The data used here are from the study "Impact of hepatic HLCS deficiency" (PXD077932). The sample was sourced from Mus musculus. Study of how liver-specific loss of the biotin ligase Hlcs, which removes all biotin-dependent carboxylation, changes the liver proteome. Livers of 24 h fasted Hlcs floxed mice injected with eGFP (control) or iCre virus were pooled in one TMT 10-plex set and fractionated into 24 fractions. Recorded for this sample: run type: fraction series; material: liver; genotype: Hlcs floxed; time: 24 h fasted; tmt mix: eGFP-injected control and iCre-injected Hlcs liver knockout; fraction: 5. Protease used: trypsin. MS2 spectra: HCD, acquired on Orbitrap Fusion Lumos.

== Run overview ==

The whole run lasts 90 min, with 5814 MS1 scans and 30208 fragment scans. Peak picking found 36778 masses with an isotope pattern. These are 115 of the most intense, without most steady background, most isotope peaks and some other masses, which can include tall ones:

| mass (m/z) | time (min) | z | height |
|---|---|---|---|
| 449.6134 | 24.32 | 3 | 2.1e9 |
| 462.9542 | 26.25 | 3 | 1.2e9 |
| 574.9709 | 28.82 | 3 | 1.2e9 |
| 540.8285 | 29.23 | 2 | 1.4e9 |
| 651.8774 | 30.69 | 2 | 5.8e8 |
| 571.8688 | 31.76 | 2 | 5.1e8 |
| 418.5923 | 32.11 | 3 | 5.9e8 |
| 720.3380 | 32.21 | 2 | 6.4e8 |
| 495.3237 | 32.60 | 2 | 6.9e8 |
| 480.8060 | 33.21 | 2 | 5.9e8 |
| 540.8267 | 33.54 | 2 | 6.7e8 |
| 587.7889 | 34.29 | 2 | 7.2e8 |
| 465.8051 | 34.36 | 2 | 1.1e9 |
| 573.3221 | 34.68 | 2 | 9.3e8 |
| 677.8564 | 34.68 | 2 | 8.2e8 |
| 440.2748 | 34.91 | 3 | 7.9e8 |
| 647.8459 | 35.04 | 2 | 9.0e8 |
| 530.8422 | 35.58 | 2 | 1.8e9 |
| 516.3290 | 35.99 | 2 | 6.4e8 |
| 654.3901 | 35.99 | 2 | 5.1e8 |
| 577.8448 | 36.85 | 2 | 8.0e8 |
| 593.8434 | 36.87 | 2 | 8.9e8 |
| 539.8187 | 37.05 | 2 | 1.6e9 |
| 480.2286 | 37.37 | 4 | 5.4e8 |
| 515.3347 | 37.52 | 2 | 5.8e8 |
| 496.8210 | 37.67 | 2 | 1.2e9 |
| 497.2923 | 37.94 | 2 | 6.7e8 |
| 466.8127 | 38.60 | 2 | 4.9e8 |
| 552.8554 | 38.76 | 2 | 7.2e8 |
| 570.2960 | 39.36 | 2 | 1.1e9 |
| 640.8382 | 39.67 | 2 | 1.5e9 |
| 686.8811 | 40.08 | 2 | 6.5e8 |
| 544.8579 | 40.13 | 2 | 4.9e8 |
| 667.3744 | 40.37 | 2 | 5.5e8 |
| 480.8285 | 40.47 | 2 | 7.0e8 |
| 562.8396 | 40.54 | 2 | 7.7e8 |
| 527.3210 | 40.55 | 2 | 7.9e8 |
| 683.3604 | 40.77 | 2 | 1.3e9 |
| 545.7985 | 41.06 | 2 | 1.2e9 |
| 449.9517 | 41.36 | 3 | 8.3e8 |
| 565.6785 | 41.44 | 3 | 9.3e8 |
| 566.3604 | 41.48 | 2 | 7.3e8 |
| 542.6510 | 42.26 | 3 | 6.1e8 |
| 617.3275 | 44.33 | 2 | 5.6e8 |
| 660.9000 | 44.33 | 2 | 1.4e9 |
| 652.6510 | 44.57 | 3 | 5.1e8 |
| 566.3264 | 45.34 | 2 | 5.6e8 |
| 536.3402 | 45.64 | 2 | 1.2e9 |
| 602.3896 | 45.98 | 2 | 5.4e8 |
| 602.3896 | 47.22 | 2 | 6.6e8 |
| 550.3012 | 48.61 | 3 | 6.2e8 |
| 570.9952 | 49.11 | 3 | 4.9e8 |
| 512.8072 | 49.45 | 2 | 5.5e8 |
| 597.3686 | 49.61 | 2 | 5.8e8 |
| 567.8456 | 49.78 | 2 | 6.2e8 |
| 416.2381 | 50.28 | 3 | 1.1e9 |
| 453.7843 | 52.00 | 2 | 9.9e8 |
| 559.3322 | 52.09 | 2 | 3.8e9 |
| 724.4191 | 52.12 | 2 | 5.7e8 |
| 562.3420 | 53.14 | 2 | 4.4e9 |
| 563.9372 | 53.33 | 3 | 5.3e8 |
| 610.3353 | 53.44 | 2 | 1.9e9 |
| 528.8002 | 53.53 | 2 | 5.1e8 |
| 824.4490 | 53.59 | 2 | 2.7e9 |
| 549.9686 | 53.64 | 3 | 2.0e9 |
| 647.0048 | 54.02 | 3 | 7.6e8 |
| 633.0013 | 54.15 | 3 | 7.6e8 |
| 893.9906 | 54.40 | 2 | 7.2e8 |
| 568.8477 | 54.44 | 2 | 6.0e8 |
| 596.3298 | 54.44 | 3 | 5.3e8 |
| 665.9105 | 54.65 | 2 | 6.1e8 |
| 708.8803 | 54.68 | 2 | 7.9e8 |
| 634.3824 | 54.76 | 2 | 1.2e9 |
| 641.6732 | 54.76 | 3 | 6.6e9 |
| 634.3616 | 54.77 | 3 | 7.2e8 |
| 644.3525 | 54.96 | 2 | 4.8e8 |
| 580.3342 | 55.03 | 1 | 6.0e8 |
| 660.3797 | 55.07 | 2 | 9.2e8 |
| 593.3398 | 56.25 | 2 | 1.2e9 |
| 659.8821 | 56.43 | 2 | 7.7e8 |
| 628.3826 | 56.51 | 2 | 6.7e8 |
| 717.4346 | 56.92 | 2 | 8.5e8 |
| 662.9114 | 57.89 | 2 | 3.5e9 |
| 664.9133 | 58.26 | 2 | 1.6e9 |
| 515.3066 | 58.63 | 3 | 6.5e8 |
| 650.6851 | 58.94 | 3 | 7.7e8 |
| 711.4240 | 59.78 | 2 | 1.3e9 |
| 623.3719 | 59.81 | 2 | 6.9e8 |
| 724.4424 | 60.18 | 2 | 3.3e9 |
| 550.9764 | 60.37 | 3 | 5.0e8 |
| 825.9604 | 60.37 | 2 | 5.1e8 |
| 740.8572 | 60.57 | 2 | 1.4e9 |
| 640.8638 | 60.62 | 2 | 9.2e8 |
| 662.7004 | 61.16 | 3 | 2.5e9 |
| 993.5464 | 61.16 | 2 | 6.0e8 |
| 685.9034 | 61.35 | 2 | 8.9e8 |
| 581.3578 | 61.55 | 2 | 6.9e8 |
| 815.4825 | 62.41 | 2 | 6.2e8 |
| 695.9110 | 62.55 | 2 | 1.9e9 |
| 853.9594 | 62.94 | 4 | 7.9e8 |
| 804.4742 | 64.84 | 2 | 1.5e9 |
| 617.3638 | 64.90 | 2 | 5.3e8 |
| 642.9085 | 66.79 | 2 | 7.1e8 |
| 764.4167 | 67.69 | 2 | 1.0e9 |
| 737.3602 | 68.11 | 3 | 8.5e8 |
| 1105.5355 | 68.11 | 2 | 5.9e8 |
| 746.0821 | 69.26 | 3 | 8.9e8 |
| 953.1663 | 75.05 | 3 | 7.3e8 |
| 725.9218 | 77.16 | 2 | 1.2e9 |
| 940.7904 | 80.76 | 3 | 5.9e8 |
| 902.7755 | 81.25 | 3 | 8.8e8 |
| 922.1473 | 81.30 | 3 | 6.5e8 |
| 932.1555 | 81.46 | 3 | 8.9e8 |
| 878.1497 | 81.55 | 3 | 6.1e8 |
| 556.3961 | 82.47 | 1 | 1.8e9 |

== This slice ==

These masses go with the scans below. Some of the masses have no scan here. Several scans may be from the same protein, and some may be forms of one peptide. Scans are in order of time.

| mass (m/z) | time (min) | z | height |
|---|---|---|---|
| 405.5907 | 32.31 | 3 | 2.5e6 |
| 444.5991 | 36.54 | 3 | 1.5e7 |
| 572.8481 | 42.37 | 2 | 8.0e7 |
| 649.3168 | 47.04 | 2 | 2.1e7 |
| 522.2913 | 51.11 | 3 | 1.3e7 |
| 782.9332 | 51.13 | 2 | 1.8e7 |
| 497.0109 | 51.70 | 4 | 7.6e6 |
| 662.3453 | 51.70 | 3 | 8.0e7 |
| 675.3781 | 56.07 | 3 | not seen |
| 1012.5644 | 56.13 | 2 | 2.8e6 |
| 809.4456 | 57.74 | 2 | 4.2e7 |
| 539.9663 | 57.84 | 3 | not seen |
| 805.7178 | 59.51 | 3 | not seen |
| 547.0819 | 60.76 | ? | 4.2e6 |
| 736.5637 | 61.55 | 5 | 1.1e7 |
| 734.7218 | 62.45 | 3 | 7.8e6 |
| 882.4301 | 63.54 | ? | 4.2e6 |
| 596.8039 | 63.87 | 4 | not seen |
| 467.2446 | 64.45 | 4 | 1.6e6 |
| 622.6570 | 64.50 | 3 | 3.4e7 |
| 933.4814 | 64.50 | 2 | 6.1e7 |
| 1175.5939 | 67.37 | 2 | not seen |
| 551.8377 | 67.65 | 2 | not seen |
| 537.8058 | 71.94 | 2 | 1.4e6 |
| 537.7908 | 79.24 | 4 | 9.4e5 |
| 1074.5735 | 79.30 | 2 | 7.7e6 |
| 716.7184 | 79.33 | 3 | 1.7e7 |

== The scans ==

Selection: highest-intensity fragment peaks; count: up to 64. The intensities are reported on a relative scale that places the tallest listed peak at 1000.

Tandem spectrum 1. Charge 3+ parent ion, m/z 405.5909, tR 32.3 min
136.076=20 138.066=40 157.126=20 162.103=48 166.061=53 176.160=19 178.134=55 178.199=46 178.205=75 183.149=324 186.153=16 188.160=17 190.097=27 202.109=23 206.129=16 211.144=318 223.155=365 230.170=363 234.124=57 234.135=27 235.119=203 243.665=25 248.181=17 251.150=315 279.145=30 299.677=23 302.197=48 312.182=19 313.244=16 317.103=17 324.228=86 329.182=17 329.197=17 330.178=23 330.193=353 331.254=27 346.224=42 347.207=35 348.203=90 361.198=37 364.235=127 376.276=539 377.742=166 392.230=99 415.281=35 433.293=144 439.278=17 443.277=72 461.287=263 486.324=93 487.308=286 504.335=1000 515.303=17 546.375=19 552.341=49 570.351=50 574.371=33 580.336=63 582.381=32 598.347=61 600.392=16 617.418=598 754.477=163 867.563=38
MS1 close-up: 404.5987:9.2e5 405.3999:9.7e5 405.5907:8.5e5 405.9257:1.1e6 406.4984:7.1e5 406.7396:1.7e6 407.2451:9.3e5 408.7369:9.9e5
Rank 1: HPLLHIQK[TMT6plex] (99%)
Peak identities:
y1 +K[TMT6plex]	376.276
y2 +Q	504.335
y3 +I	617.418
y4 +H	754.477
y4 2+	377.742
y5 +L	867.563
b2 +HP	235.119
b3 +L	348.203
b4 +L	461.287
b5 +H	598.347
b5 2+	299.677
y2-H2O	486.324
y2-NH3	487.308
y3-NH3	600.392
b3-H2O	330.193
b4-H2O	443.277
b5-H2O	580.336
a4	433.293
a5	570.351
internal PL-CO	183.149
internal PL	211.144
internal LH-CO	223.155
internal LH	251.150
internal PLL	324.228
internal LLH	364.235
internal PLLHI	574.371
tag ion	230.170

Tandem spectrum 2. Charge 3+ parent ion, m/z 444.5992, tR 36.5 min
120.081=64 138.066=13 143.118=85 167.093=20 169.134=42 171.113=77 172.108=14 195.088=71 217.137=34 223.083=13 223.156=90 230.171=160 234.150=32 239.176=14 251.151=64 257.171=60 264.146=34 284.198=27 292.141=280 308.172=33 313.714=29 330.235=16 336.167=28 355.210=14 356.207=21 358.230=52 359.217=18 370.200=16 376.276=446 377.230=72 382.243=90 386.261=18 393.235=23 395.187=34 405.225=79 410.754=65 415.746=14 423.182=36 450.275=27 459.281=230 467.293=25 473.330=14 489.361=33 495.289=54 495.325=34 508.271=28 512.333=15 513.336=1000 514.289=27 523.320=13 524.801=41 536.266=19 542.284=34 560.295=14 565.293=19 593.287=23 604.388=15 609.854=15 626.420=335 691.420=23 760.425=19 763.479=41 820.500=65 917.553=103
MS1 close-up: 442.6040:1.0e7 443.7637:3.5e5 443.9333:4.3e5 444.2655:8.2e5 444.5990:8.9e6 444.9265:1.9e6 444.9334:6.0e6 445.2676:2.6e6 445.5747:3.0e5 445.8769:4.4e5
Rank 1: IGIMPGHIHK[TMT6plex] (99%)
Peak identities:
y1 +K[TMT6plex]	376.276
y2 +H	513.336
y2 2+	257.171
y3 +I	626.420
y3 2+	313.714
y4 +H	763.479
y4 2+	382.243
y5 +G	820.500
y5 2+	410.754
y6 +P	917.553
y6 2+	459.281
y7 2+ +M	524.801
y9 2+ +GI	609.854
b2 +IG	171.113
b3 +I	284.198
y2-H2O	495.325
a2	143.118
internal GH-CO	167.093
internal GH	195.088
internal HI-CO	223.156
internal HI	251.151
internal PGH	292.141
internal GHI	308.172
internal PGHI	405.225
internal MPGH	423.182
internal PGHIH	542.284
tag ion	230.171

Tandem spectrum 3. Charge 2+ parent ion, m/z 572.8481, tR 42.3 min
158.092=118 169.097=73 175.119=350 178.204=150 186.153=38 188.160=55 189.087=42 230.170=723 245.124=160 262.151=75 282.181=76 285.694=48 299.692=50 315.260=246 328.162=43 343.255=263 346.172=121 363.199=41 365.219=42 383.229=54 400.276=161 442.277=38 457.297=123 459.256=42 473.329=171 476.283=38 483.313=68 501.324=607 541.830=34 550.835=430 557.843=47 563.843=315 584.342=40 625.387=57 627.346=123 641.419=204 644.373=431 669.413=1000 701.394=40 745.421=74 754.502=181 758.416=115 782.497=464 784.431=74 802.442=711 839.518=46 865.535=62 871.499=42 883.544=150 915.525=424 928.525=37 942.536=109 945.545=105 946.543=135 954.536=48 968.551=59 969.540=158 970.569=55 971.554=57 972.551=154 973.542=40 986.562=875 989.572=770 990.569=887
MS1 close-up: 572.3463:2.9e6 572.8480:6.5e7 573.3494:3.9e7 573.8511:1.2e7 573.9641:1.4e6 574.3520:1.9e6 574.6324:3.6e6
Rank 1: [TMT6plex]-LGTPALTSR (99%)
Peak identities:
y1 +R	175.119
y2 +S	262.151
y3 +T	363.199
y4 +L	476.283
y6 +PA	644.373
y7 +T	745.421
y8 +G	802.442
b1 +[TMT6plex]-L	343.255
b2 +G	400.276
b3 +T	501.324
b5 +PA	669.413
b6 +L	782.497
b7 +T	883.544
b8 +S	970.569
y1-NH3	158.092
y2-NH3	245.124
y3-NH3	346.172
y4-NH3	459.256
y6-NH3	627.346
y8-H2O	784.431
b3-H2O	483.313
b7-H2O	865.535
a1	315.260
a3	473.329
a5	641.419
a6	754.502
parent-H2O 2+	563.843
internal PA	169.097
internal TS	189.087
internal PAL	282.181
internal TPAL	383.229
tag ion	230.170

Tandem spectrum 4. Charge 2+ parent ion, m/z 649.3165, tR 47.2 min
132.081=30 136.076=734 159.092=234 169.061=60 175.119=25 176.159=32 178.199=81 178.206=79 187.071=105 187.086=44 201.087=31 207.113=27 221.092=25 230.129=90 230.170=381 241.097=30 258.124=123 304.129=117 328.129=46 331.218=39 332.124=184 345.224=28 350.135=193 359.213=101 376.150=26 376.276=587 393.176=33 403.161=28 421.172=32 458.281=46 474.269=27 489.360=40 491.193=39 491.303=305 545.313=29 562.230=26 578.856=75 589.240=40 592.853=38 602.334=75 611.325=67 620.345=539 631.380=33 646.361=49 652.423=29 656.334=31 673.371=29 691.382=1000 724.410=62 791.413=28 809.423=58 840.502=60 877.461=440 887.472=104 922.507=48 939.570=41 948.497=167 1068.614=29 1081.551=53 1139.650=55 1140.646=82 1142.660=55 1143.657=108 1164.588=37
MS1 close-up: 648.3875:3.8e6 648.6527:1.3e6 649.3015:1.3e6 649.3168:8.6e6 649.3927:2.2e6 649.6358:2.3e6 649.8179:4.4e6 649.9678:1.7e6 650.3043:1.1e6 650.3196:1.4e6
Rank 1: EGYAWAEDK[TMT6plex] (99%)
Peak identities:
y1 +K[TMT6plex]	376.276
y2 +D	491.303
y3 +E	620.345
y4 +A	691.382
y5 +W	877.461
y6 +A	948.497
b2 +EG	187.071
b3 +Y	350.135
b4 +A	421.172
y3-H2O	602.334
y4-H2O	673.371
b2-H2O	169.061
b3-H2O	332.124
b4-H2O	403.161
b5-H2O	589.240
a4	393.176
internal AE	201.087
internal GY	221.092
internal AW-CO	230.129
internal AW	258.124
imm. Y	136.076
imm. W	159.092
tag ion	230.170

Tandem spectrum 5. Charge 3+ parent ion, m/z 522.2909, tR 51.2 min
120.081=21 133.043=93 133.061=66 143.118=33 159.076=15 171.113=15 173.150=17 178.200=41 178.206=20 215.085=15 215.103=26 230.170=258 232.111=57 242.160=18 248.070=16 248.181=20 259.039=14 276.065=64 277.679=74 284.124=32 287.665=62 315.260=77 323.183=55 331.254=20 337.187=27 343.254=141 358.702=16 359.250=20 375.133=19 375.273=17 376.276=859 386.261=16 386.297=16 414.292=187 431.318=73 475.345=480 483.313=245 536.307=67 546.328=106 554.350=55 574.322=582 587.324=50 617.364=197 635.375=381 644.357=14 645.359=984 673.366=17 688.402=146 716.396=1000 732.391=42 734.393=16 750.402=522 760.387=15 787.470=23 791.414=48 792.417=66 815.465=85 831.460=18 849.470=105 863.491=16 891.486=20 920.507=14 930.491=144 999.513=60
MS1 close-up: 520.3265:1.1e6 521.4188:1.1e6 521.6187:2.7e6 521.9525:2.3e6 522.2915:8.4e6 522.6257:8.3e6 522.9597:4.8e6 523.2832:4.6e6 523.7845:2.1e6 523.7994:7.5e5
Rank 1: [TMT6plex]-IAC[Carbamidomethyl]AAVDC[Carbamidomethyl]VK[TMT6plex] (99%)
Peak identities:
y1 +K[TMT6plex]	376.276
y2 +V	475.345
y3 +C[Carbamidomethyl]	635.375
y4 +D	750.402
y5 +V	849.470
y6 +A	920.507
b1 +[TMT6plex]-I	343.254
b2 +A	414.292
b3 +C[Carbamidomethyl]	574.322
b4 +A	645.359
b5 +A	716.396
b6 +V	815.465
b7 +D	930.491
y1-NH3	359.250
y3-H2O	617.364
y4-H2O	732.391
y5-H2O	831.460
a1	315.260
a2	386.297
a3	546.328
a5	688.402
a6	787.470
internal AV-CO	143.118
internal AV	171.113
internal VD	215.103
internal DC[Carbamidomethyl]-CO	248.070
internal DC[Carbamidomethyl]	276.065
internal VDC[Carbamidomethyl]	375.133
imm. C(cam)	133.043
tag ion	230.170

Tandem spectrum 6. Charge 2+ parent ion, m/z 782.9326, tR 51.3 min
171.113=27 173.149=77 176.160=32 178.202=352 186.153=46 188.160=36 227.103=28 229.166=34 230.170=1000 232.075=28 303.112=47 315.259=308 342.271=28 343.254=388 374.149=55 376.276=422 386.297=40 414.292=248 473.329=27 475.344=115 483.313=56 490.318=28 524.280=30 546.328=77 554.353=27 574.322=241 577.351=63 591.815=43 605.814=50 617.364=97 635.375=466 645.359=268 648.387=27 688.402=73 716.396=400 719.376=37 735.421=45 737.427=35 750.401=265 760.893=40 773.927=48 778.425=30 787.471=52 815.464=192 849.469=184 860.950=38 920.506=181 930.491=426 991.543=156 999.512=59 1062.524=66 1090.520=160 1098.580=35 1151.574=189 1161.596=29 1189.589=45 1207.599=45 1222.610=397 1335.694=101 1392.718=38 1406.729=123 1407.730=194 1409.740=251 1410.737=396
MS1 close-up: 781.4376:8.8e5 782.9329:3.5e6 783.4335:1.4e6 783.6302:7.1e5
The same neutral mass as scan 5, at another charge and at about the same time. The peaks in common include that scan's b6, b7, y1, y2, y3, y4, y5 and y6.
Rank 1: [TMT6plex]-IAC[Carbamidomethyl]AAVDC[Carbamidomethyl]VK[TMT6plex] (99%)
Peak identities:
y1 +K[TMT6plex]	376.276
y2 +V	475.344
y3 +C[Carbamidomethyl]	635.375
y4 +D	750.401
y5 +V	849.469
y6 +A	920.506
y7 +A	991.543
y8 +C[Carbamidomethyl]	1151.574
y9 +A	1222.610
b1 +[TMT6plex]-I	343.254
b2 +A	414.292
b3 +C[Carbamidomethyl]	574.322
b4 +A	645.359
b5 +A	716.396
b6 +V	815.464
b7 +D	930.491
b8 +C[Carbamidomethyl]	1090.520
b9 +V	1189.589
y3-H2O	617.364
a1	315.259
a2	386.297
a3	546.328
a5	688.402
a6	787.471
a8	1062.524
a9	1161.596
parent-H2O 2+	773.927
internal AV	171.113
internal AC[Carbamidomethyl]	232.075
internal AC[Carbamidomethyl]A	303.112
internal AC[Carbamidomethyl]AA	374.149
tag ion	230.170

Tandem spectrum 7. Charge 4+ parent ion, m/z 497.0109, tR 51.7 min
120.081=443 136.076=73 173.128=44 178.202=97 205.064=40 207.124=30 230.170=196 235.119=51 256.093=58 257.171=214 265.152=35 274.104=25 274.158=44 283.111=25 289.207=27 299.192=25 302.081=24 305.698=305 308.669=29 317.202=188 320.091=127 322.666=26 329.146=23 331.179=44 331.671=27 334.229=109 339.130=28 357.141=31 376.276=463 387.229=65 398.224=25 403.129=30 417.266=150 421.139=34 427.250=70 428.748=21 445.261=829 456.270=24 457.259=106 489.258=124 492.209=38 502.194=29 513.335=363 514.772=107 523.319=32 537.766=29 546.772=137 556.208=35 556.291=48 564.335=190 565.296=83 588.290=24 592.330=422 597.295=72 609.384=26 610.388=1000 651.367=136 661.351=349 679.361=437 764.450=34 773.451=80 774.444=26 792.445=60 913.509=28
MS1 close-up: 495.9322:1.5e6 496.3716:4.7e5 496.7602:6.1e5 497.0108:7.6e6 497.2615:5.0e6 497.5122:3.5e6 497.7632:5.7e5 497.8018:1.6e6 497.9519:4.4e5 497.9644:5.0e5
Rank 1: [TMT6plex]-SQFSLTN[Deamidated]GM[Oxidation]YPHK[TMT6plex] (90%)
Peak identities:
y1 +K[TMT6plex]	376.276
y2 +H	513.335
y2 2+	257.171
y3 +P	610.388
y3 2+	305.698
y4 +Y	773.451
y4 2+	387.229
y6 2+ +GM[Oxidation]	489.258
y7 2+ +N[Deamidated]	546.772
y8 2+ +T	597.295
b1 +[TMT6plex]-S	317.202
b2 +Q	445.261
b3 +F	592.330
b4 +S	679.361
b5 +L	792.445
y6-CH4SO	913.509
y6-CH4SO 2+	457.259
y7-CH4SO 2+	514.772
y8-CH4SO 2+	565.296
y8-H2O 2+	588.290
b2-H2O	427.250
b4-H2O	661.351
a1	289.207
a2	417.266
a3	564.335
a4	651.367
a5	764.450
internal GM[Oxidation]	205.064
internal PH-CO	207.124
internal PH	235.119
internal TN[Deamidated]G-H2O	256.093
internal TN[Deamidated]G	274.104
internal N[Deamidated]GM[Oxidation]	320.091
internal TN[Deamidated]GM[Oxidation]	421.139
imm. F	120.081
imm. Y	136.076
tag ion	230.170

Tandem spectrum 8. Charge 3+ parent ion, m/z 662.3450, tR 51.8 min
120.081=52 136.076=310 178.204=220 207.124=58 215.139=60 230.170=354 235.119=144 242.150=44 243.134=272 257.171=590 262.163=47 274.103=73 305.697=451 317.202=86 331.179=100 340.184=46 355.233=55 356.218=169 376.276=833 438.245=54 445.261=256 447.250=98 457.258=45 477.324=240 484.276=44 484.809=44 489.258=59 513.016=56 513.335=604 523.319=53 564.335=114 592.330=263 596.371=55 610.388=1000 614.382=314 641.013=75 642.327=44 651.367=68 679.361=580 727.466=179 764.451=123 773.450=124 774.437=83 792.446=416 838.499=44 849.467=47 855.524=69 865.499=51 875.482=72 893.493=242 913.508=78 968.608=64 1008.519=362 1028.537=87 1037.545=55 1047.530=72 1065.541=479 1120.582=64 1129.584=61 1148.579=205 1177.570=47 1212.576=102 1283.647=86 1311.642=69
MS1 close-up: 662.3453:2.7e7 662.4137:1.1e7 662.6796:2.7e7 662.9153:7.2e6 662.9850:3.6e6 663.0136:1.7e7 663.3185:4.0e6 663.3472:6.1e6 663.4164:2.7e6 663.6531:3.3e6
The same neutral mass as scan 7, in a different charge state and at about the same time. Recurring here: scan 7's b5, y1, y2, y2 2+, y3, y3 2+, y4 and y6 2+.
Rank 1: [TMT6plex]-SQFSLTN[Deamidated]GM[Oxidation]YPHK[TMT6plex] (99%)
Peak identities:
y1 +K[TMT6plex]	376.276
y2 +H	513.335
y2 2+	257.171
y3 +P	610.388
y3 2+	305.697
y4 +Y	773.450
y6 2+ +GM[Oxidation]	489.258
b1 +[TMT6plex]-S	317.202
b2 +Q	445.261
b3 +F	592.330
b4 +S	679.361
b5 +L	792.446
b6 +T	893.493
b7 +N[Deamidated]	1008.519
b8 +G	1065.541
b9 +M[Oxidation]	1212.576
y6-CH4SO	913.508
y6-CH4SO 2+	457.258
y7-CH4SO	1028.537
y8-CH4SO	1129.584
b5-H2O	774.437
b6-H2O	875.482
b8-H2O	1047.530
b9-CH4SO	1148.579
b10-CH4SO	1311.642
a3	564.335
a4	651.367
a5	764.451
a6	865.499
a8	1037.545
parent-CH4SO 3+	641.013
internal PH-CO	207.124
internal LT	215.139
internal PH	235.119
internal TN[Deamidated]G	274.103
imm. F	120.081
imm. Y	136.076
tag ion	230.170

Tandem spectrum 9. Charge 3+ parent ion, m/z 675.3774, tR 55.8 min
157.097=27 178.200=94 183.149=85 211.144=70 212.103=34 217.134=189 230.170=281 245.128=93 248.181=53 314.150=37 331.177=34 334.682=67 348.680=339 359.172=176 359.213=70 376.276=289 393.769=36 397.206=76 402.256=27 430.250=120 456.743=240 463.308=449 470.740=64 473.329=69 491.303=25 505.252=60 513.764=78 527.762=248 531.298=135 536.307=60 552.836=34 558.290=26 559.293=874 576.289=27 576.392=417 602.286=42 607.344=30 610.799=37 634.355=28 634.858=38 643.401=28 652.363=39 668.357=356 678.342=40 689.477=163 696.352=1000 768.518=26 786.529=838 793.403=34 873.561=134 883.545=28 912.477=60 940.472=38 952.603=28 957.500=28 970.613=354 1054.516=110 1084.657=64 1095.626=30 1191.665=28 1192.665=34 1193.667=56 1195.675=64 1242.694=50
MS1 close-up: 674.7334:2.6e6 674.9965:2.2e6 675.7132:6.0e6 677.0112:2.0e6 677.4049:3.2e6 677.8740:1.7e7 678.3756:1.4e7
Rank 1: [TMT6plex]-EAEHPFNPSPLLSK[TMT6plex] (99%)
Peak identities:
y1 +K[TMT6plex]	376.276
y2 +S	463.308
y3 +L	576.392
y4 +L	689.477
y5 +P	786.529
y5 2+	393.769
y6 +S	873.561
y7 +P	970.613
y8 +N	1084.657
b1 +[TMT6plex]-E	359.213
b2 +A	430.250
b3 +E	559.293
b4 +H	696.352
b4 2+	348.680
b5 +P	793.403
b5 2+	397.206
b6 +F	940.472
b6 2+	470.740
b7 +N	1054.516
b7 2+	527.762
b8 2+ +P	576.289
y5-H2O	768.518
y7-H2O	952.603
b4-H2O	678.342
b9-H2O 2+	610.799
a2	402.256
a3	531.298
a4	668.357
a6	912.477
internal PL-CO	183.149
internal PL	211.144
internal NP	212.103
internal PF-CO	217.134
internal PF	245.128
internal PFN	359.172
tag ion	230.170

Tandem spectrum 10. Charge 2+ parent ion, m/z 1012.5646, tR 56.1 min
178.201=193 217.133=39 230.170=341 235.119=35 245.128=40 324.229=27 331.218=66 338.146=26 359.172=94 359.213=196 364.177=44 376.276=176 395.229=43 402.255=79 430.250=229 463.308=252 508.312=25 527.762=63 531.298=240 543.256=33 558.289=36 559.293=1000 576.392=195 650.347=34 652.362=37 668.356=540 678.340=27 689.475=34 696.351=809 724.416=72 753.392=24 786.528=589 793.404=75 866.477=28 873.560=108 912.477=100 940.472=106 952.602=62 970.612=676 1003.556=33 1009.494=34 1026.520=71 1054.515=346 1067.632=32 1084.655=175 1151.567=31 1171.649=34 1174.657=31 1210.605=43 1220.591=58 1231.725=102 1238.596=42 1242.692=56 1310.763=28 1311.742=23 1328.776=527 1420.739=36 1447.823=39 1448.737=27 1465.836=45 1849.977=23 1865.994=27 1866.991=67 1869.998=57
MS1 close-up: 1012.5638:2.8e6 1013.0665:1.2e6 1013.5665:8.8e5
Same neutral mass as scan 9, at another charge and at about the same time. Shared peaks include that scan's y1, y2, y3, y4, y5, y6, y7 and y8.
Rank 1: [TMT6plex]-EAEHPFNPSPLLSK[TMT6plex] (99%)
Peak identities:
y1 +K[TMT6plex]	376.276
y2 +S	463.308
y3 +L	576.392
y4 +L	689.475
y5 +P	786.528
y6 +S	873.560
y7 +P	970.612
y8 +N	1084.655
y9 +F	1231.725
y10 +P	1328.776
y11 +H	1465.836
b1 +[TMT6plex]-E	359.213
b2 +A	430.250
b3 +E	559.293
b4 +H	696.351
b5 +P	793.404
b6 +F	940.472
b7 +N	1054.515
b7 2+	527.762
b8 +P	1151.567
b9 +S	1238.596
b11 +PL	1448.737
y7-H2O	952.602
y8-NH3	1067.632
y10-H2O	1310.763
y10-NH3	1311.742
y11-H2O	1447.823
y11-H2O 2+	724.416
b4-H2O	678.340
b9-H2O	1220.591
a1	331.218
a2	402.255
a3	531.298
a4	668.356
a6	912.477
a7	1026.520
a9	1210.605
a11	1420.739
parent-H2O 2+	1003.556
internal PF-CO	217.133
internal HP	235.119
internal PF	245.128
internal PLL	324.229
internal AEH	338.146
internal PFN	359.172
internal PSPL	395.229
internal PSPLL	508.312
internal PFNPS	543.256
tag ion	230.170

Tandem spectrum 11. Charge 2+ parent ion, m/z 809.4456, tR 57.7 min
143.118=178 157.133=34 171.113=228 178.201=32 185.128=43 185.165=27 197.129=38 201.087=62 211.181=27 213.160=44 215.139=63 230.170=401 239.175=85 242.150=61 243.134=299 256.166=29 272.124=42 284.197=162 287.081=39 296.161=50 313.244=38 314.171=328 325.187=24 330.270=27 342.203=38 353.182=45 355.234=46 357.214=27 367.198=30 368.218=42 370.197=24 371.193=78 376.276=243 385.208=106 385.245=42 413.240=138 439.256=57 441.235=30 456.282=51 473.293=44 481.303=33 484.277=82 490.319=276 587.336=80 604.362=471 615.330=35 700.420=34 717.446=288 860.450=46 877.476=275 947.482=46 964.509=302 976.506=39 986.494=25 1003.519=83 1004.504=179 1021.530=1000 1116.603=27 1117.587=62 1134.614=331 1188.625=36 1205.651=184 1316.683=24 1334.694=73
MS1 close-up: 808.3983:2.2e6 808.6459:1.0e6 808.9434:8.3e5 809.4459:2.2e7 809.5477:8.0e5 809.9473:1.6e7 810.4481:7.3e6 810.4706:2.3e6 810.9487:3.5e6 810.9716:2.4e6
Rank 1: AVLEALGSC[Carbamidomethyl]LNNK[TMT6plex] (99%)
Peak identities:
y1 +K[TMT6plex]	376.276
y2 +N	490.319
y3 +N	604.362
y4 +L	717.446
y5 +C[Carbamidomethyl]	877.476
y6 +S	964.509
y7 +G	1021.530
y8 +L	1134.614
y9 +A	1205.651
y10 +E	1334.694
b2 +AV	171.113
b3 +L	284.197
b4 +E	413.240
b5 +A	484.277
y2-NH3	473.293
y3-NH3	587.336
y4-NH3	700.420
y5-NH3	860.450
y6-NH3	947.482
y7-H2O	1003.519
y7-NH3	1004.504
y8-H2O	1116.603
y8-NH3	1117.587
y9-NH3	1188.625
y10-H2O	1316.683
a2	143.118
a4	385.245
a5	456.282
internal AL-CO	157.133
internal AL	185.128
internal VL-CO	185.165
internal EA	201.087
internal VL	213.160
internal LE-CO	215.139
internal ALG	242.150
internal LE	243.134
internal LEA-H2O	296.161
internal LEA	314.171
internal VLE	342.203
internal EALG	371.193
tag ion	230.170

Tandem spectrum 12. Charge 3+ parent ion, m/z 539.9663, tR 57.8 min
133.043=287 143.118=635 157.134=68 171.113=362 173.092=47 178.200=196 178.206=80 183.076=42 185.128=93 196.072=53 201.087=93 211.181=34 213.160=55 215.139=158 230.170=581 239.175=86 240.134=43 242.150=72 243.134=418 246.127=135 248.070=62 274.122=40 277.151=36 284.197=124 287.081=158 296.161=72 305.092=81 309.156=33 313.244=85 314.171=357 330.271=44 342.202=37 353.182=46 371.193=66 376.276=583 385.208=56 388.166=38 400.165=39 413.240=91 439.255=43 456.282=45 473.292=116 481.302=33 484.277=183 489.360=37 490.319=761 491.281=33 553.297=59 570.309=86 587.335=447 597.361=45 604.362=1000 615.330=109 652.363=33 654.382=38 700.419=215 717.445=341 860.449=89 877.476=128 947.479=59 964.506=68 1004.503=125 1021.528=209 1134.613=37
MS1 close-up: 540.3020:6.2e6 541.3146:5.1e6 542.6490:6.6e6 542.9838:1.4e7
Same neutral mass as scan 11, at another charge and at about the same time. Recurring here: that scan's y1, y2, y3, y4, y5, y6, y7 and y8.
Rank 1: AVLEALGSC[Carbamidomethyl]LNNK[TMT6plex] (99%)
Peak identities:
y1 +K[TMT6plex]	376.276
y2 +N	490.319
y3 +N	604.362
y4 +L	717.445
y5 +C[Carbamidomethyl]	877.476
y6 +S	964.506
y7 +G	1021.528
y8 +L	1134.613
b2 +AV	171.113
b3 +L	284.197
b4 +E	413.240
b5 +A	484.277
b6 +L	597.361
b7 +G	654.382
y2-NH3	473.292
y3-NH3	587.335
y4-NH3	700.419
y5-NH3	860.449
y6-NH3	947.479
y7-NH3	1004.503
a2	143.118
a5	456.282
internal AL-CO	157.134
internal EA-CO	173.092
internal EA-H2O	183.076
internal AL	185.128
internal EA	201.087
internal VL	213.160
internal LE-CO	215.139
internal ALG	242.150
internal LE	243.134
internal C[Carbamidomethyl]L-CO	246.127
internal SC[Carbamidomethyl]	248.070
internal C[Carbamidomethyl]L	274.122
internal GSC[Carbamidomethyl]-H2O	287.081
internal LEA-H2O	296.161
internal GSC[Carbamidomethyl]	305.092
internal LEA	314.171
internal VLE	342.202
internal EALG	371.193
internal C[Carbamidomethyl]LN	388.166
imm. C(cam)	133.043
tag ion	230.170

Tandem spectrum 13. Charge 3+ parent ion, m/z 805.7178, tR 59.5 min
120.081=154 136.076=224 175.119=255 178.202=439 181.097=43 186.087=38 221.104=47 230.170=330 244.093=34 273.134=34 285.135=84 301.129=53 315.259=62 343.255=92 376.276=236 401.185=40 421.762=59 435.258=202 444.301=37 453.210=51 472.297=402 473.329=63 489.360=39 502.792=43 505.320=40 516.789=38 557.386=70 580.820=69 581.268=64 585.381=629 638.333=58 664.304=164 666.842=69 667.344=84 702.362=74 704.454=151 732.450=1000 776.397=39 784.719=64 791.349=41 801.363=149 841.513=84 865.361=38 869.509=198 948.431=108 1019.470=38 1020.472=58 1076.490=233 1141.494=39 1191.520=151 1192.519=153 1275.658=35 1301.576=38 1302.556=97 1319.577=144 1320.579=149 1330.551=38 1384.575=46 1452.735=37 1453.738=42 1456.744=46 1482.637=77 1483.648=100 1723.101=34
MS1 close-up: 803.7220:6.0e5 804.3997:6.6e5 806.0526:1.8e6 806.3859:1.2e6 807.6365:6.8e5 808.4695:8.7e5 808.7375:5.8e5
Rank 1: [TMT6plex]-IELFHYQDGAFHM[Oxidation]QYDR (99%)
Peak identities:
y1 +R	175.119
y3 +YD	453.210
y4 +Q	581.268
y6 +HM[Oxidation]	865.361
b1 +[TMT6plex]-I	343.255
b2 +E	472.297
b3 +L	585.381
b4 +F	732.450
b5 +H	869.509
b5 2+	435.258
b6 2+ +Y	516.789
b7 2+ +Q	580.820
b8 +D	1275.658
b8 2+	638.333
b9 2+ +G	666.842
b10 2+ +A	702.362
y5-CH4SO	664.304
y6-CH4SO	801.363
y7-CH4SO	948.431
y8-CH4SO	1019.470
y9-CH4SO	1076.490
y10-CH4SO	1191.520
y11-CH4SO	1319.577
y12-CH4SO	1482.637
a1	315.259
a2	444.301
a3	557.386
a4	704.454
a5	841.513
internal QD	244.093
internal HY-CO	273.134
internal FH	285.135
internal HY	301.129
imm. F	120.081
imm. Y	136.076
tag ion	230.170
b9 2+ iso1	667.344
y10-CH4SO iso1	1192.519
y11-CH4SO iso1	1320.579
y12-CH4SO iso1	1483.648

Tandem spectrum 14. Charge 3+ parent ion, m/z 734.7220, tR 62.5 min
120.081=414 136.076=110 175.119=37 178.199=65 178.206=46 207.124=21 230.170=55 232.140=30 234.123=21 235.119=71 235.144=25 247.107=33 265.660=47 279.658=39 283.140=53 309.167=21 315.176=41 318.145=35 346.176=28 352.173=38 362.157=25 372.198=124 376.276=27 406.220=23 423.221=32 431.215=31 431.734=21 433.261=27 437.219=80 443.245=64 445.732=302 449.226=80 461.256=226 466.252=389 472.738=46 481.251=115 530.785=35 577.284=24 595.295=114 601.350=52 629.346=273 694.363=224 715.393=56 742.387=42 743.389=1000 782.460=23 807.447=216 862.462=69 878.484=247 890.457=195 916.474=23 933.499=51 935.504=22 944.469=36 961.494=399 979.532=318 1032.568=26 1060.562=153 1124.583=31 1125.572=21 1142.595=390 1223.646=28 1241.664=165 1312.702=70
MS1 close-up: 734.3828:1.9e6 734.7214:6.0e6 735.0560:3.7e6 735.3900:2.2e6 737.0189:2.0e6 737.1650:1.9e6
Rank 1: [TMT6plex]-SGSPANFAVYTALVEPHGR (99%)
Peak identities:
y1 +R	175.119
y2 +G	232.140
y4 +PH	466.252
y5 +E	595.295
y6 +V	694.363
y7 +L	807.447
y8 +A	878.484
y9 +T	979.532
y10 +Y	1142.595
y11 +V	1241.664
y12 +A	1312.702
b3 +[TMT6plex]-SGS	461.256
b5 +PA	629.346
b6 +N	743.389
b7 +F	890.457
b8 +A	961.494
b9 +V	1060.562
y3-NH3	352.173
y4-NH3	449.226
y5-H2O	577.284
y10-H2O	1124.583
y10-NH3	1125.572
b3-H2O	443.245
b8-NH3	944.469
a3	433.261
a5	601.350
a6	715.393
a7	862.462
a8	933.499
a9	1032.568
internal PH-CO	207.124
internal PH	235.119
internal PAN	283.140
imm. F	120.081
imm. Y	136.076
tag ion	230.170

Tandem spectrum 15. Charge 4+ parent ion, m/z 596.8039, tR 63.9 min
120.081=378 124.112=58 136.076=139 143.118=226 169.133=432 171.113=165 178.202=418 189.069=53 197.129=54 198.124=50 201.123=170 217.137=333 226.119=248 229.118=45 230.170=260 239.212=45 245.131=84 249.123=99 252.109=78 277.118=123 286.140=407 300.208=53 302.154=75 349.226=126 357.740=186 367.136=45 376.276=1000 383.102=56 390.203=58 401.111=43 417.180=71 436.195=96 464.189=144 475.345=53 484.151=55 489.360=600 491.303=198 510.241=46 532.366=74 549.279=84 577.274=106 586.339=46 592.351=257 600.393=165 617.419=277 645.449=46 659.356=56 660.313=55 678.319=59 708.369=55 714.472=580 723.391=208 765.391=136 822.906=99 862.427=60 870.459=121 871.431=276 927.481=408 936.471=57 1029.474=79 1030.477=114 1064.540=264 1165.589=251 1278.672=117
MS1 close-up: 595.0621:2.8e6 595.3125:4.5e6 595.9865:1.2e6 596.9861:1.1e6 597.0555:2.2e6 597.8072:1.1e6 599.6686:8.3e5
Rank 1: IMGLDLPDGGHLTHGFMTDK[TMT6plex] (99%)
Peak identities:
y1 +K[TMT6plex]	376.276
y2 +D	491.303
y3 +T	592.351
y4 +M	723.391
y5 +F	870.459
y6 +G	927.481
y7 +H	1064.540
y8 +T	1165.589
y9 +L	1278.672
y10 2+ +H	708.369
y12 2+ +GG	765.391
y13 2+ +D	822.906
y14 2+ +P	871.431
b2 +IM	245.131
b3 +G	302.154
y14-H2O 2+	862.427
a2	217.137
internal GGH	252.109
internal GLD	286.140
internal DGGH	367.136
internal MGLD	417.180
internal PDGGH	464.189
internal PDGGHL	577.274
imm. F	120.081
tag ion	230.170

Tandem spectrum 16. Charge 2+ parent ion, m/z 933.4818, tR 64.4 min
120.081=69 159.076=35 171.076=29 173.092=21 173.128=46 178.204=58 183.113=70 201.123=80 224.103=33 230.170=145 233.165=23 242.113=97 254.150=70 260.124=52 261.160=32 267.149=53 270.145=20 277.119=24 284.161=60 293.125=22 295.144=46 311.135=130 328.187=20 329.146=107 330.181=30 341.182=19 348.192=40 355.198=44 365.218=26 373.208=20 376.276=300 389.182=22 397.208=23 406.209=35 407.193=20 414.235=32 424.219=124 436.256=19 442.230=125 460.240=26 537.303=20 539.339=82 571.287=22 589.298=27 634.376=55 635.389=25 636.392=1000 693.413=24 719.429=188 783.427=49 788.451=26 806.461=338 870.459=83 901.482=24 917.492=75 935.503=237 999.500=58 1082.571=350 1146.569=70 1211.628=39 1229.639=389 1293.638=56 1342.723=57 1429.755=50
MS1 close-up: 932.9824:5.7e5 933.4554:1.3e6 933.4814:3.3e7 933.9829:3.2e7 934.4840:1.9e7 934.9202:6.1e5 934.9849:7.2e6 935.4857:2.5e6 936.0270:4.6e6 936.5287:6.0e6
Rank 1: ISATSIFFESM[Oxidation]PYK[TMT6plex] (99%)
Peak identities:
y1 +K[TMT6plex]	376.276
y2 +Y	539.339
y3 +P	636.392
y4 +M[Oxidation]	783.427
y5 +S	870.459
y6 +E	999.500
y7 +F	1146.569
y8 +F	1293.638
b2 +IS	201.123
b4 +AT	373.208
b5 +S	460.240
y4-CH4SO	719.429
y5-CH4SO	806.461
y6-CH4SO	935.503
y7-CH4SO	1082.571
y8-CH4SO	1229.639
y9-CH4SO	1342.723
y10-CH4SO	1429.755
b2-H2O	183.113
b3-H2O	254.150
b4-H2O	355.198
b5-H2O	442.230
a2	173.128
parent-CH4SO 2+	901.482
internal SA	159.076
internal AT	173.092
internal IF-CO	233.165
internal SAT-H2O	242.113
internal SAT	260.124
internal IF	261.160
internal FF-CO	267.149
internal FE	277.119
internal FF	295.144
internal SIF-H2O	330.181
internal SIF	348.192
imm. F	120.081
tag ion	230.170

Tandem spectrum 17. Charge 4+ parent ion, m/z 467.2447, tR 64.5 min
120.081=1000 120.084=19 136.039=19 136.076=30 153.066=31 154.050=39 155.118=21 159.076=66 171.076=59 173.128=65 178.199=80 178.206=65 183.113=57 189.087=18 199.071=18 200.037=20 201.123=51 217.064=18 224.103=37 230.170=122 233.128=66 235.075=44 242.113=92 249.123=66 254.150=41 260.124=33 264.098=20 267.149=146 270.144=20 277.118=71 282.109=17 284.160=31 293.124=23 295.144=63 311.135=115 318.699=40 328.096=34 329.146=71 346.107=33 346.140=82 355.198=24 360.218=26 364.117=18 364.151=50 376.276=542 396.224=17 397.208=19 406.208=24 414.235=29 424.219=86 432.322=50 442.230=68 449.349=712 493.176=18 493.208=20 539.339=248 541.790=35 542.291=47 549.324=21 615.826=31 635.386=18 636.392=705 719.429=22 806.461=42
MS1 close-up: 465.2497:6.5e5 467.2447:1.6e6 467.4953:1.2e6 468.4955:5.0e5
Same neutral mass as scan 16, in a different charge state and at about the same time. Recurring here: that scan's b2, y1, y2 and y3.
Rank 1: ISATSIFFESM[Oxidation]PYK[TMT6plex] (70%)
Peak identities:
y1 +K[TMT6plex]	376.276
y2 +Y	539.339
y3 +P	636.392
y3 2+	318.699
b2 +IS	201.123
y4-CH4SO	719.429
y5-CH4SO	806.461
b2-H2O	183.113
b3-H2O	254.150
b4-H2O	355.198
b5-H2O	442.230
a2	173.128
internal SA	159.076
internal TS-H2O	171.076
internal TS	189.087
internal SM[Oxidation]-H2O	217.064
internal SM[Oxidation]	235.075
internal SAT-H2O	242.113
internal FE-CO	249.123
internal SAT	260.124
internal FF-CO	267.149
internal FE	277.118
internal FF	295.144
internal ESM[Oxidation]-H2O	346.107
internal FES-H2O	346.140
internal ESM[Oxidation]	364.117
internal FES	364.151
imm. F	120.081
imm. Y	136.076
tag ion	230.170

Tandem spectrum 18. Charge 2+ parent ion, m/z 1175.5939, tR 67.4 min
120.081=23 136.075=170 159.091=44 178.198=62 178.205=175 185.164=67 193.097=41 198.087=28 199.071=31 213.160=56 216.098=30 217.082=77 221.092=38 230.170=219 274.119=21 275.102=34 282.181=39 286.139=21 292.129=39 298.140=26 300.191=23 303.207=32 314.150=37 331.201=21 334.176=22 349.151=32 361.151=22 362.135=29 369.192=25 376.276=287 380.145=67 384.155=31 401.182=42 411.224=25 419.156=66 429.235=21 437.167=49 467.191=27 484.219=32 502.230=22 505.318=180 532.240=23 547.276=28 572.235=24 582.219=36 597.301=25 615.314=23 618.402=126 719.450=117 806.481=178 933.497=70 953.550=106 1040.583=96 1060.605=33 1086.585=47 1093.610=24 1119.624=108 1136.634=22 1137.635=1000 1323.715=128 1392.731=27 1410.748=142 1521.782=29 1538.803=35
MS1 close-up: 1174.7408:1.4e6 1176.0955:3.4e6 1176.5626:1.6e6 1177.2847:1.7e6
Rank 1: LVSEYGYQSWPSFSTLEK[TMT6plex] (99%)
Peak identities:
y1 +K[TMT6plex]	376.276
y2 +E	505.318
y3 +L	618.402
y4 +T	719.450
y5 +S	806.481
y6 +F	953.550
y7 +S	1040.583
y8 +P	1137.635
y9 +W	1323.715
y10 +S	1410.748
y11 +Q	1538.803
b2 +LV	213.160
b3 +S	300.191
b4 +E	429.235
y8-H2O	1119.624
y10-H2O	1392.731
y11-NH3	1521.782
b3-H2O	282.181
b4-H2O	411.224
a2	185.164
internal YG-CO	193.097
internal QS-H2O	198.087
internal SE-H2O	199.071
internal QS	216.098
internal SE	217.082
internal YG	221.092
internal SW	274.119
internal YQ	292.129
internal GYQ	349.151
internal SEY-H2O	362.135
internal SEY	380.145
internal YGY	384.155
internal SEYG	437.167
imm. F	120.081
imm. Y	136.075
imm. W	159.091
tag ion	230.170

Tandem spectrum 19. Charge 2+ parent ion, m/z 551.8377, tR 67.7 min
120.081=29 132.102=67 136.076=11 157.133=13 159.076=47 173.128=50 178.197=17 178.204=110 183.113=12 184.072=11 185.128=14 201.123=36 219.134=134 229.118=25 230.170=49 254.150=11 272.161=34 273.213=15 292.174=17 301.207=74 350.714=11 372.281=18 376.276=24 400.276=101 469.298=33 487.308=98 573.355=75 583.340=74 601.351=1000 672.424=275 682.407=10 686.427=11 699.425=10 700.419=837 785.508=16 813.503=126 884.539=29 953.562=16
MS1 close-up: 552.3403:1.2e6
Rank 1: [TMT6plex]-AVSNVIASL (99%)
Peak identities:
y1 +L	132.102
y2 +S	219.134
b1 +[TMT6plex]-A	301.207
b2 +V	400.276
b3 +S	487.308
b4 +N	601.351
b5 +V	700.419
b6 +I	813.503
b7 +A	884.539
y2-H2O	201.123
y3-H2O	272.161
b3-H2O	469.298
b4-H2O	583.340
b5-H2O	682.407
b8-H2O	953.562
a1	273.213
a2	372.281
a4	573.355
a5	672.424
a6	785.508
internal IA-CO	157.133
internal AS	159.076
internal IA	185.128
tag ion	230.170

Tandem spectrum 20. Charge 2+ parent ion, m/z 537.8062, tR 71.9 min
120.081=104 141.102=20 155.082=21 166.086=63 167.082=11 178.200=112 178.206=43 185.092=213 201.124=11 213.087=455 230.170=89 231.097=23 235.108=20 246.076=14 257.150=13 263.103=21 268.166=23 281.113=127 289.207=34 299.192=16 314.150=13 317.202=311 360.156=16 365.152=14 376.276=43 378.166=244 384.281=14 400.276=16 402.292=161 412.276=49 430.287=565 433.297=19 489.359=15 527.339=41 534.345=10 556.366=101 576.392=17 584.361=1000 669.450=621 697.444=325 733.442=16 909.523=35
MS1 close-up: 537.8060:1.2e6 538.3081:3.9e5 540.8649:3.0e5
Rank 1: [TMT6plex]-SLPGLPDF (99%)
Peak identities:
y1 +F	166.086
y2 +D	281.113
y3 +P	378.166
b1 +[TMT6plex]-S	317.202
b2 +L	430.287
b3 +P	527.339
b4 +G	584.361
b5 +L	697.444
b7 +PD	909.523
y2-H2O	263.103
y3-H2O	360.156
b2-H2O	412.276
a1	289.207
a2	402.292
a4	556.366
a5	669.450
internal PG	155.082
internal PD-CO	185.092
internal PD	213.087
internal LPG	268.166
imm. F	120.081
tag ion	230.170

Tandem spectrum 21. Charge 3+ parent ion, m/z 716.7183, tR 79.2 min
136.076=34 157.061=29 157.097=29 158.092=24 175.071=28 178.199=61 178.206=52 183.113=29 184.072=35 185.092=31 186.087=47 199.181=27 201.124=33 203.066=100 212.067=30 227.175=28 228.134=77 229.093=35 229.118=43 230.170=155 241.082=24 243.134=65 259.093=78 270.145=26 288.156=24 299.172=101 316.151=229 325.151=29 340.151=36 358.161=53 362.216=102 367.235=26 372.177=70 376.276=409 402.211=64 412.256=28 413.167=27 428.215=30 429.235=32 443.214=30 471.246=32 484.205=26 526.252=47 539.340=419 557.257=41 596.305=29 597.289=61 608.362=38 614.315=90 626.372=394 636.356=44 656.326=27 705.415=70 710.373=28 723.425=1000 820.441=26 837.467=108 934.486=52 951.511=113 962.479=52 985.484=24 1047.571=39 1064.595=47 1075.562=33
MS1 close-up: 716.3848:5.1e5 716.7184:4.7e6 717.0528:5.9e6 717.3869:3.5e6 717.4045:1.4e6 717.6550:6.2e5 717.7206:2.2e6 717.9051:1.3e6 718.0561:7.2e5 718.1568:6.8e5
Rank 1: SDLLNALEEVINNPSYK[TMT6plex] (99%)
Peak identities:
y1 +K[TMT6plex]	376.276
y2 +Y	539.340
y3 +S	626.372
y4 +P	723.425
y4 2+	362.216
y5 +N	837.467
y6 +N	951.511
y7 +I	1064.595
b2 +SD	203.066
b3 +L	316.151
b4 +L	429.235
b6 +NA	614.315
b9 +LEE	985.484
y3-H2O	608.362
y4-H2O	705.415
y5-NH3	820.441
y6-NH3	934.486
y7-NH3	1047.571
b5-NH3	526.252
b6-H2O	596.305
b6-NH3	597.289
b7-NH3	710.373
a2	175.071
a3	288.156
internal PS-CO	157.097
internal NA-CO	158.092
internal PS	185.092
internal NA	186.087
internal LL-CO	199.181
internal DL-CO	201.124
internal LL	227.175
internal LN	228.134
internal NN	229.093
internal DL	229.118
internal EE-H2O	241.082
internal LE	243.134
internal EE	259.093
internal LNA	299.172
internal EEV-H2O	340.151
internal EEV	358.161
internal LEE	372.177
internal LLNA	412.256
internal NALE	428.215
internal ALEE	443.214
internal LEEV	471.246
imm. Y	136.076
tag ion	230.170

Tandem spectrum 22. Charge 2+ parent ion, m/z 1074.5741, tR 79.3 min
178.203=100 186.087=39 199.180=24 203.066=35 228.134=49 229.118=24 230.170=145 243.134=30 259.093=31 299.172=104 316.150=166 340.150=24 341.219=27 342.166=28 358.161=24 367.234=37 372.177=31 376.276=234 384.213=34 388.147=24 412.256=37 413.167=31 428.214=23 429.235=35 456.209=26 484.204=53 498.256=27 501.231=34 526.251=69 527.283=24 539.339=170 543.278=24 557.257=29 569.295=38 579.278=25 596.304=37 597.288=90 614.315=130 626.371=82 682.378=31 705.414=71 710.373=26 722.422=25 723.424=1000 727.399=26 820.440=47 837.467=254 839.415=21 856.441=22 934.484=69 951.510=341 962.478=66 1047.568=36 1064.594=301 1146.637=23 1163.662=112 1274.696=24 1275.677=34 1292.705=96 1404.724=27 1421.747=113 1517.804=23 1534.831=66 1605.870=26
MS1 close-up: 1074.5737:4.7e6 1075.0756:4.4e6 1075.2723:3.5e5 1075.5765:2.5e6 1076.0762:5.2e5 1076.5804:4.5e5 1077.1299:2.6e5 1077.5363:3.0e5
The same neutral mass as scan 21, in a different charge state and at about the same time. Shared peaks include scan 21's b6, y1, y2, y3, y4, y5, y6 and y7.
Rank 1: SDLLNALEEVINNPSYK[TMT6plex] (99%)
Peak identities:
y1 +K[TMT6plex]	376.276
y2 +Y	539.339
y3 +S	626.371
y4 +P	723.424
y5 +N	837.467
y6 +N	951.510
y7 +I	1064.594
y8 +V	1163.662
y9 +E	1292.705
y10 +E	1421.747
y11 +L	1534.831
y12 +A	1605.870
b2 +SD	203.066
b3 +L	316.150
b4 +L	429.235
b5 +N	543.278
b6 +A	614.315
b7 +L	727.399
b8 +E	856.441
y4-H2O	705.414
y5-NH3	820.440
y6-NH3	934.484
y7-NH3	1047.568
y8-NH3	1146.637
y9-H2O	1274.696
y9-NH3	1275.677
y10-NH3	1404.724
y11-NH3	1517.804
b5-NH3	526.251
b6-H2O	596.304
b6-NH3	597.288
b7-NH3	710.373
b8-NH3	839.415
internal NA	186.087
internal LN	228.134
internal DL	229.118
internal LE	243.134
internal EE	259.093
internal LNA	299.172
internal EEV-H2O	340.150
internal LLN	341.219
internal EEV	358.161
internal LEE	372.177
internal LLNA	412.256
internal NALE	428.214
tag ion	230.170

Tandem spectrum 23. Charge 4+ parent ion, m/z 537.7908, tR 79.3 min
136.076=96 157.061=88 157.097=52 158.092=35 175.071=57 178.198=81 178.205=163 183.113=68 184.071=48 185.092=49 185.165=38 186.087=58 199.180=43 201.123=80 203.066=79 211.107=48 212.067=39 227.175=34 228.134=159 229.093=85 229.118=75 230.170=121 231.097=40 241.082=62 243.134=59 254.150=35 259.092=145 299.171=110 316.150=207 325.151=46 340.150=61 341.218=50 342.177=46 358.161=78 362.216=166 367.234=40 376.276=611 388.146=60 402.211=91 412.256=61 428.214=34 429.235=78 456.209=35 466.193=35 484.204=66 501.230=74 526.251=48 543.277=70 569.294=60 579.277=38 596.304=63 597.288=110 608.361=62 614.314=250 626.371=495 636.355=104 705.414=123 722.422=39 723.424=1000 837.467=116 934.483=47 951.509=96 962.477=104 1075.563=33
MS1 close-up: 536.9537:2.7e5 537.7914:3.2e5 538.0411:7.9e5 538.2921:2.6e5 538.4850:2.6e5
The same neutral mass as scan 22, in a different charge state and at about the same time. Recurring here: scan 22's b4, b5, b6, y1, y3, y4, y5 and y6.
Rank 1: SDLLNALEEVINNPSYK[TMT6plex] (99%)
Peak identities:
y1 +K[TMT6plex]	376.276
y3 +SY	626.371
y4 +P	723.424
y4 2+	362.216
y5 +N	837.467
y6 +N	951.509
b2 +SD	203.066
b3 +L	316.150
b4 +L	429.235
b5 +N	543.277
b6 +A	614.314
y3-H2O	608.361
y4-H2O	705.414
y6-NH3	934.483
b5-NH3	526.251
b6-H2O	596.304
b6-NH3	597.288
a2	175.071
internal PS-CO	157.097
internal NA-CO	158.092
internal PS	185.092
internal NA	186.087
internal LL-CO	199.180
internal DL-CO	201.123
internal LL	227.175
internal LN	228.134
internal NN	229.093
internal DL	229.118
internal EE-CO	231.097
internal EE-H2O	241.082
internal LE	243.134
internal EE	259.092
internal LNA	299.171
internal EEV-H2O	340.150
internal LLN	341.218
internal INN	342.177
internal EEV	358.161
internal LLNA	412.256
internal NALE	428.214
imm. Y	136.076
tag ion	230.170

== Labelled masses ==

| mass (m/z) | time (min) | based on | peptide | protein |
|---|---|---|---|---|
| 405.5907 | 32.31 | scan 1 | HPLLHIQK[TMT6plex] | Erp44 |
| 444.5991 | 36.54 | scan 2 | IGIMPGHIHK[TMT6plex] | Suclg1 |
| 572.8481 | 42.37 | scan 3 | [TMT6plex]-LGTPALTSR | Shmt1 |
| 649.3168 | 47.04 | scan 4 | EGYAWAEDK[TMT6plex] | Rtcb |
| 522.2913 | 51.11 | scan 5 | [TMT6plex]-IAC[Carbamidomethyl]AAVDC[Carbamidomethyl]VK[TMT6plex] | Pdia5 |
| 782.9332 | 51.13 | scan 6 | [TMT6plex]-IAC[Carbamidomethyl]AAVDC[Carbamidomethyl]VK[TMT6plex] | Pdia5 |
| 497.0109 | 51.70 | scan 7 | [TMT6plex]-SQFSLTN[Deamidated]GM[Oxidation]YPHK[TMT6plex] | Rpl6 |
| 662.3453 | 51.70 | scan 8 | [TMT6plex]-SQFSLTN[Deamidated]GM[Oxidation]YPHK[TMT6plex] | Rpl6 |
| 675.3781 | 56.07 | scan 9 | [TMT6plex]-EAEHPFNPSPLLSK[TMT6plex] | Cyp2d26 |
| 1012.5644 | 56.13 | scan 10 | [TMT6plex]-EAEHPFNPSPLLSK[TMT6plex] | Cyp2d26 |
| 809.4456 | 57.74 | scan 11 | AVLEALGSC[Carbamidomethyl]LNNK[TMT6plex] | Shmt1 |
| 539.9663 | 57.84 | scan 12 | AVLEALGSC[Carbamidomethyl]LNNK[TMT6plex] | Shmt1 |
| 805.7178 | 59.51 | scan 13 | [TMT6plex]-IELFHYQDGAFHM[Oxidation]QYDR | Pdia5 |
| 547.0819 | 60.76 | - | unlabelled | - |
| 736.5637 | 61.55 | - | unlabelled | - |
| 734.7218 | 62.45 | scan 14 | [TMT6plex]-SGSPANFAVYTALVEPHGR | Shmt1 |
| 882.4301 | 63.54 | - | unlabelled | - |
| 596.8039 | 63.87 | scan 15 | IMGLDLPDGGHLTHGFMTDK[TMT6plex] | Shmt1 |
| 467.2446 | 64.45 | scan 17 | ISATSIFFESM[Oxidation]PYK[TMT6plex] (uncertain) | Shmt1 (or a close relative), if the peptide is right |
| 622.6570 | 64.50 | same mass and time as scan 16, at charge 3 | ISATSIFFESM[Oxidation]PYK[TMT6plex] | Shmt1 (or a close relative) |
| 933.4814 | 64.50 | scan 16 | ISATSIFFESM[Oxidation]PYK[TMT6plex] | Shmt1 (or a close relative) |
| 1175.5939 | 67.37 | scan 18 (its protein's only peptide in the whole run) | LVSEYGYQSWPSFSTLEK[TMT6plex] | Manba (rests on one peptide) |
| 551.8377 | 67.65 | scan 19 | [TMT6plex]-AVSNVIASL | Cyp2d26 |
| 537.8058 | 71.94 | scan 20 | [TMT6plex]-SLPGLPDF | Shmt1 |
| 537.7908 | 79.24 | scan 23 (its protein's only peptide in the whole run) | SDLLNALEEVINNPSYK[TMT6plex] | Ugt2b35 (rests on one peptide) |
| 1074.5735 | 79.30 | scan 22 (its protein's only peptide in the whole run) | SDLLNALEEVINNPSYK[TMT6plex] | Ugt2b35 (rests on one peptide) |
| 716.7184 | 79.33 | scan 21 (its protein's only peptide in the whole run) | SDLLNALEEVINNPSYK[TMT6plex] | Ugt2b35 (rests on one peptide) |

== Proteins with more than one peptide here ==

- Scans 3, 11, 12, 14, 15, 16 and 20: 6 peptides of Serine hydroxymethyltransferase, cytosolic (Shmt1, P50431). These scans cover residues 54-66, 113-151, 154-167, 397-405 and 471-478 of its 478 residues. 1 of the peptides could also come from a close relative. Scan 17 may belong here too.
- Scans 5, 6 and 13: 2 peptides of Protein disulfide-isomerase A5 (Pdia5, Q921X9). These scans cover residues 106-122 and 447-456 of its 517 residues.
- Scans 9, 10 and 19: 2 peptides of Cytochrome P450 2D26 (Cyp2d26, Q8CIM7). These scans cover residues 170-192 of its 500 residues.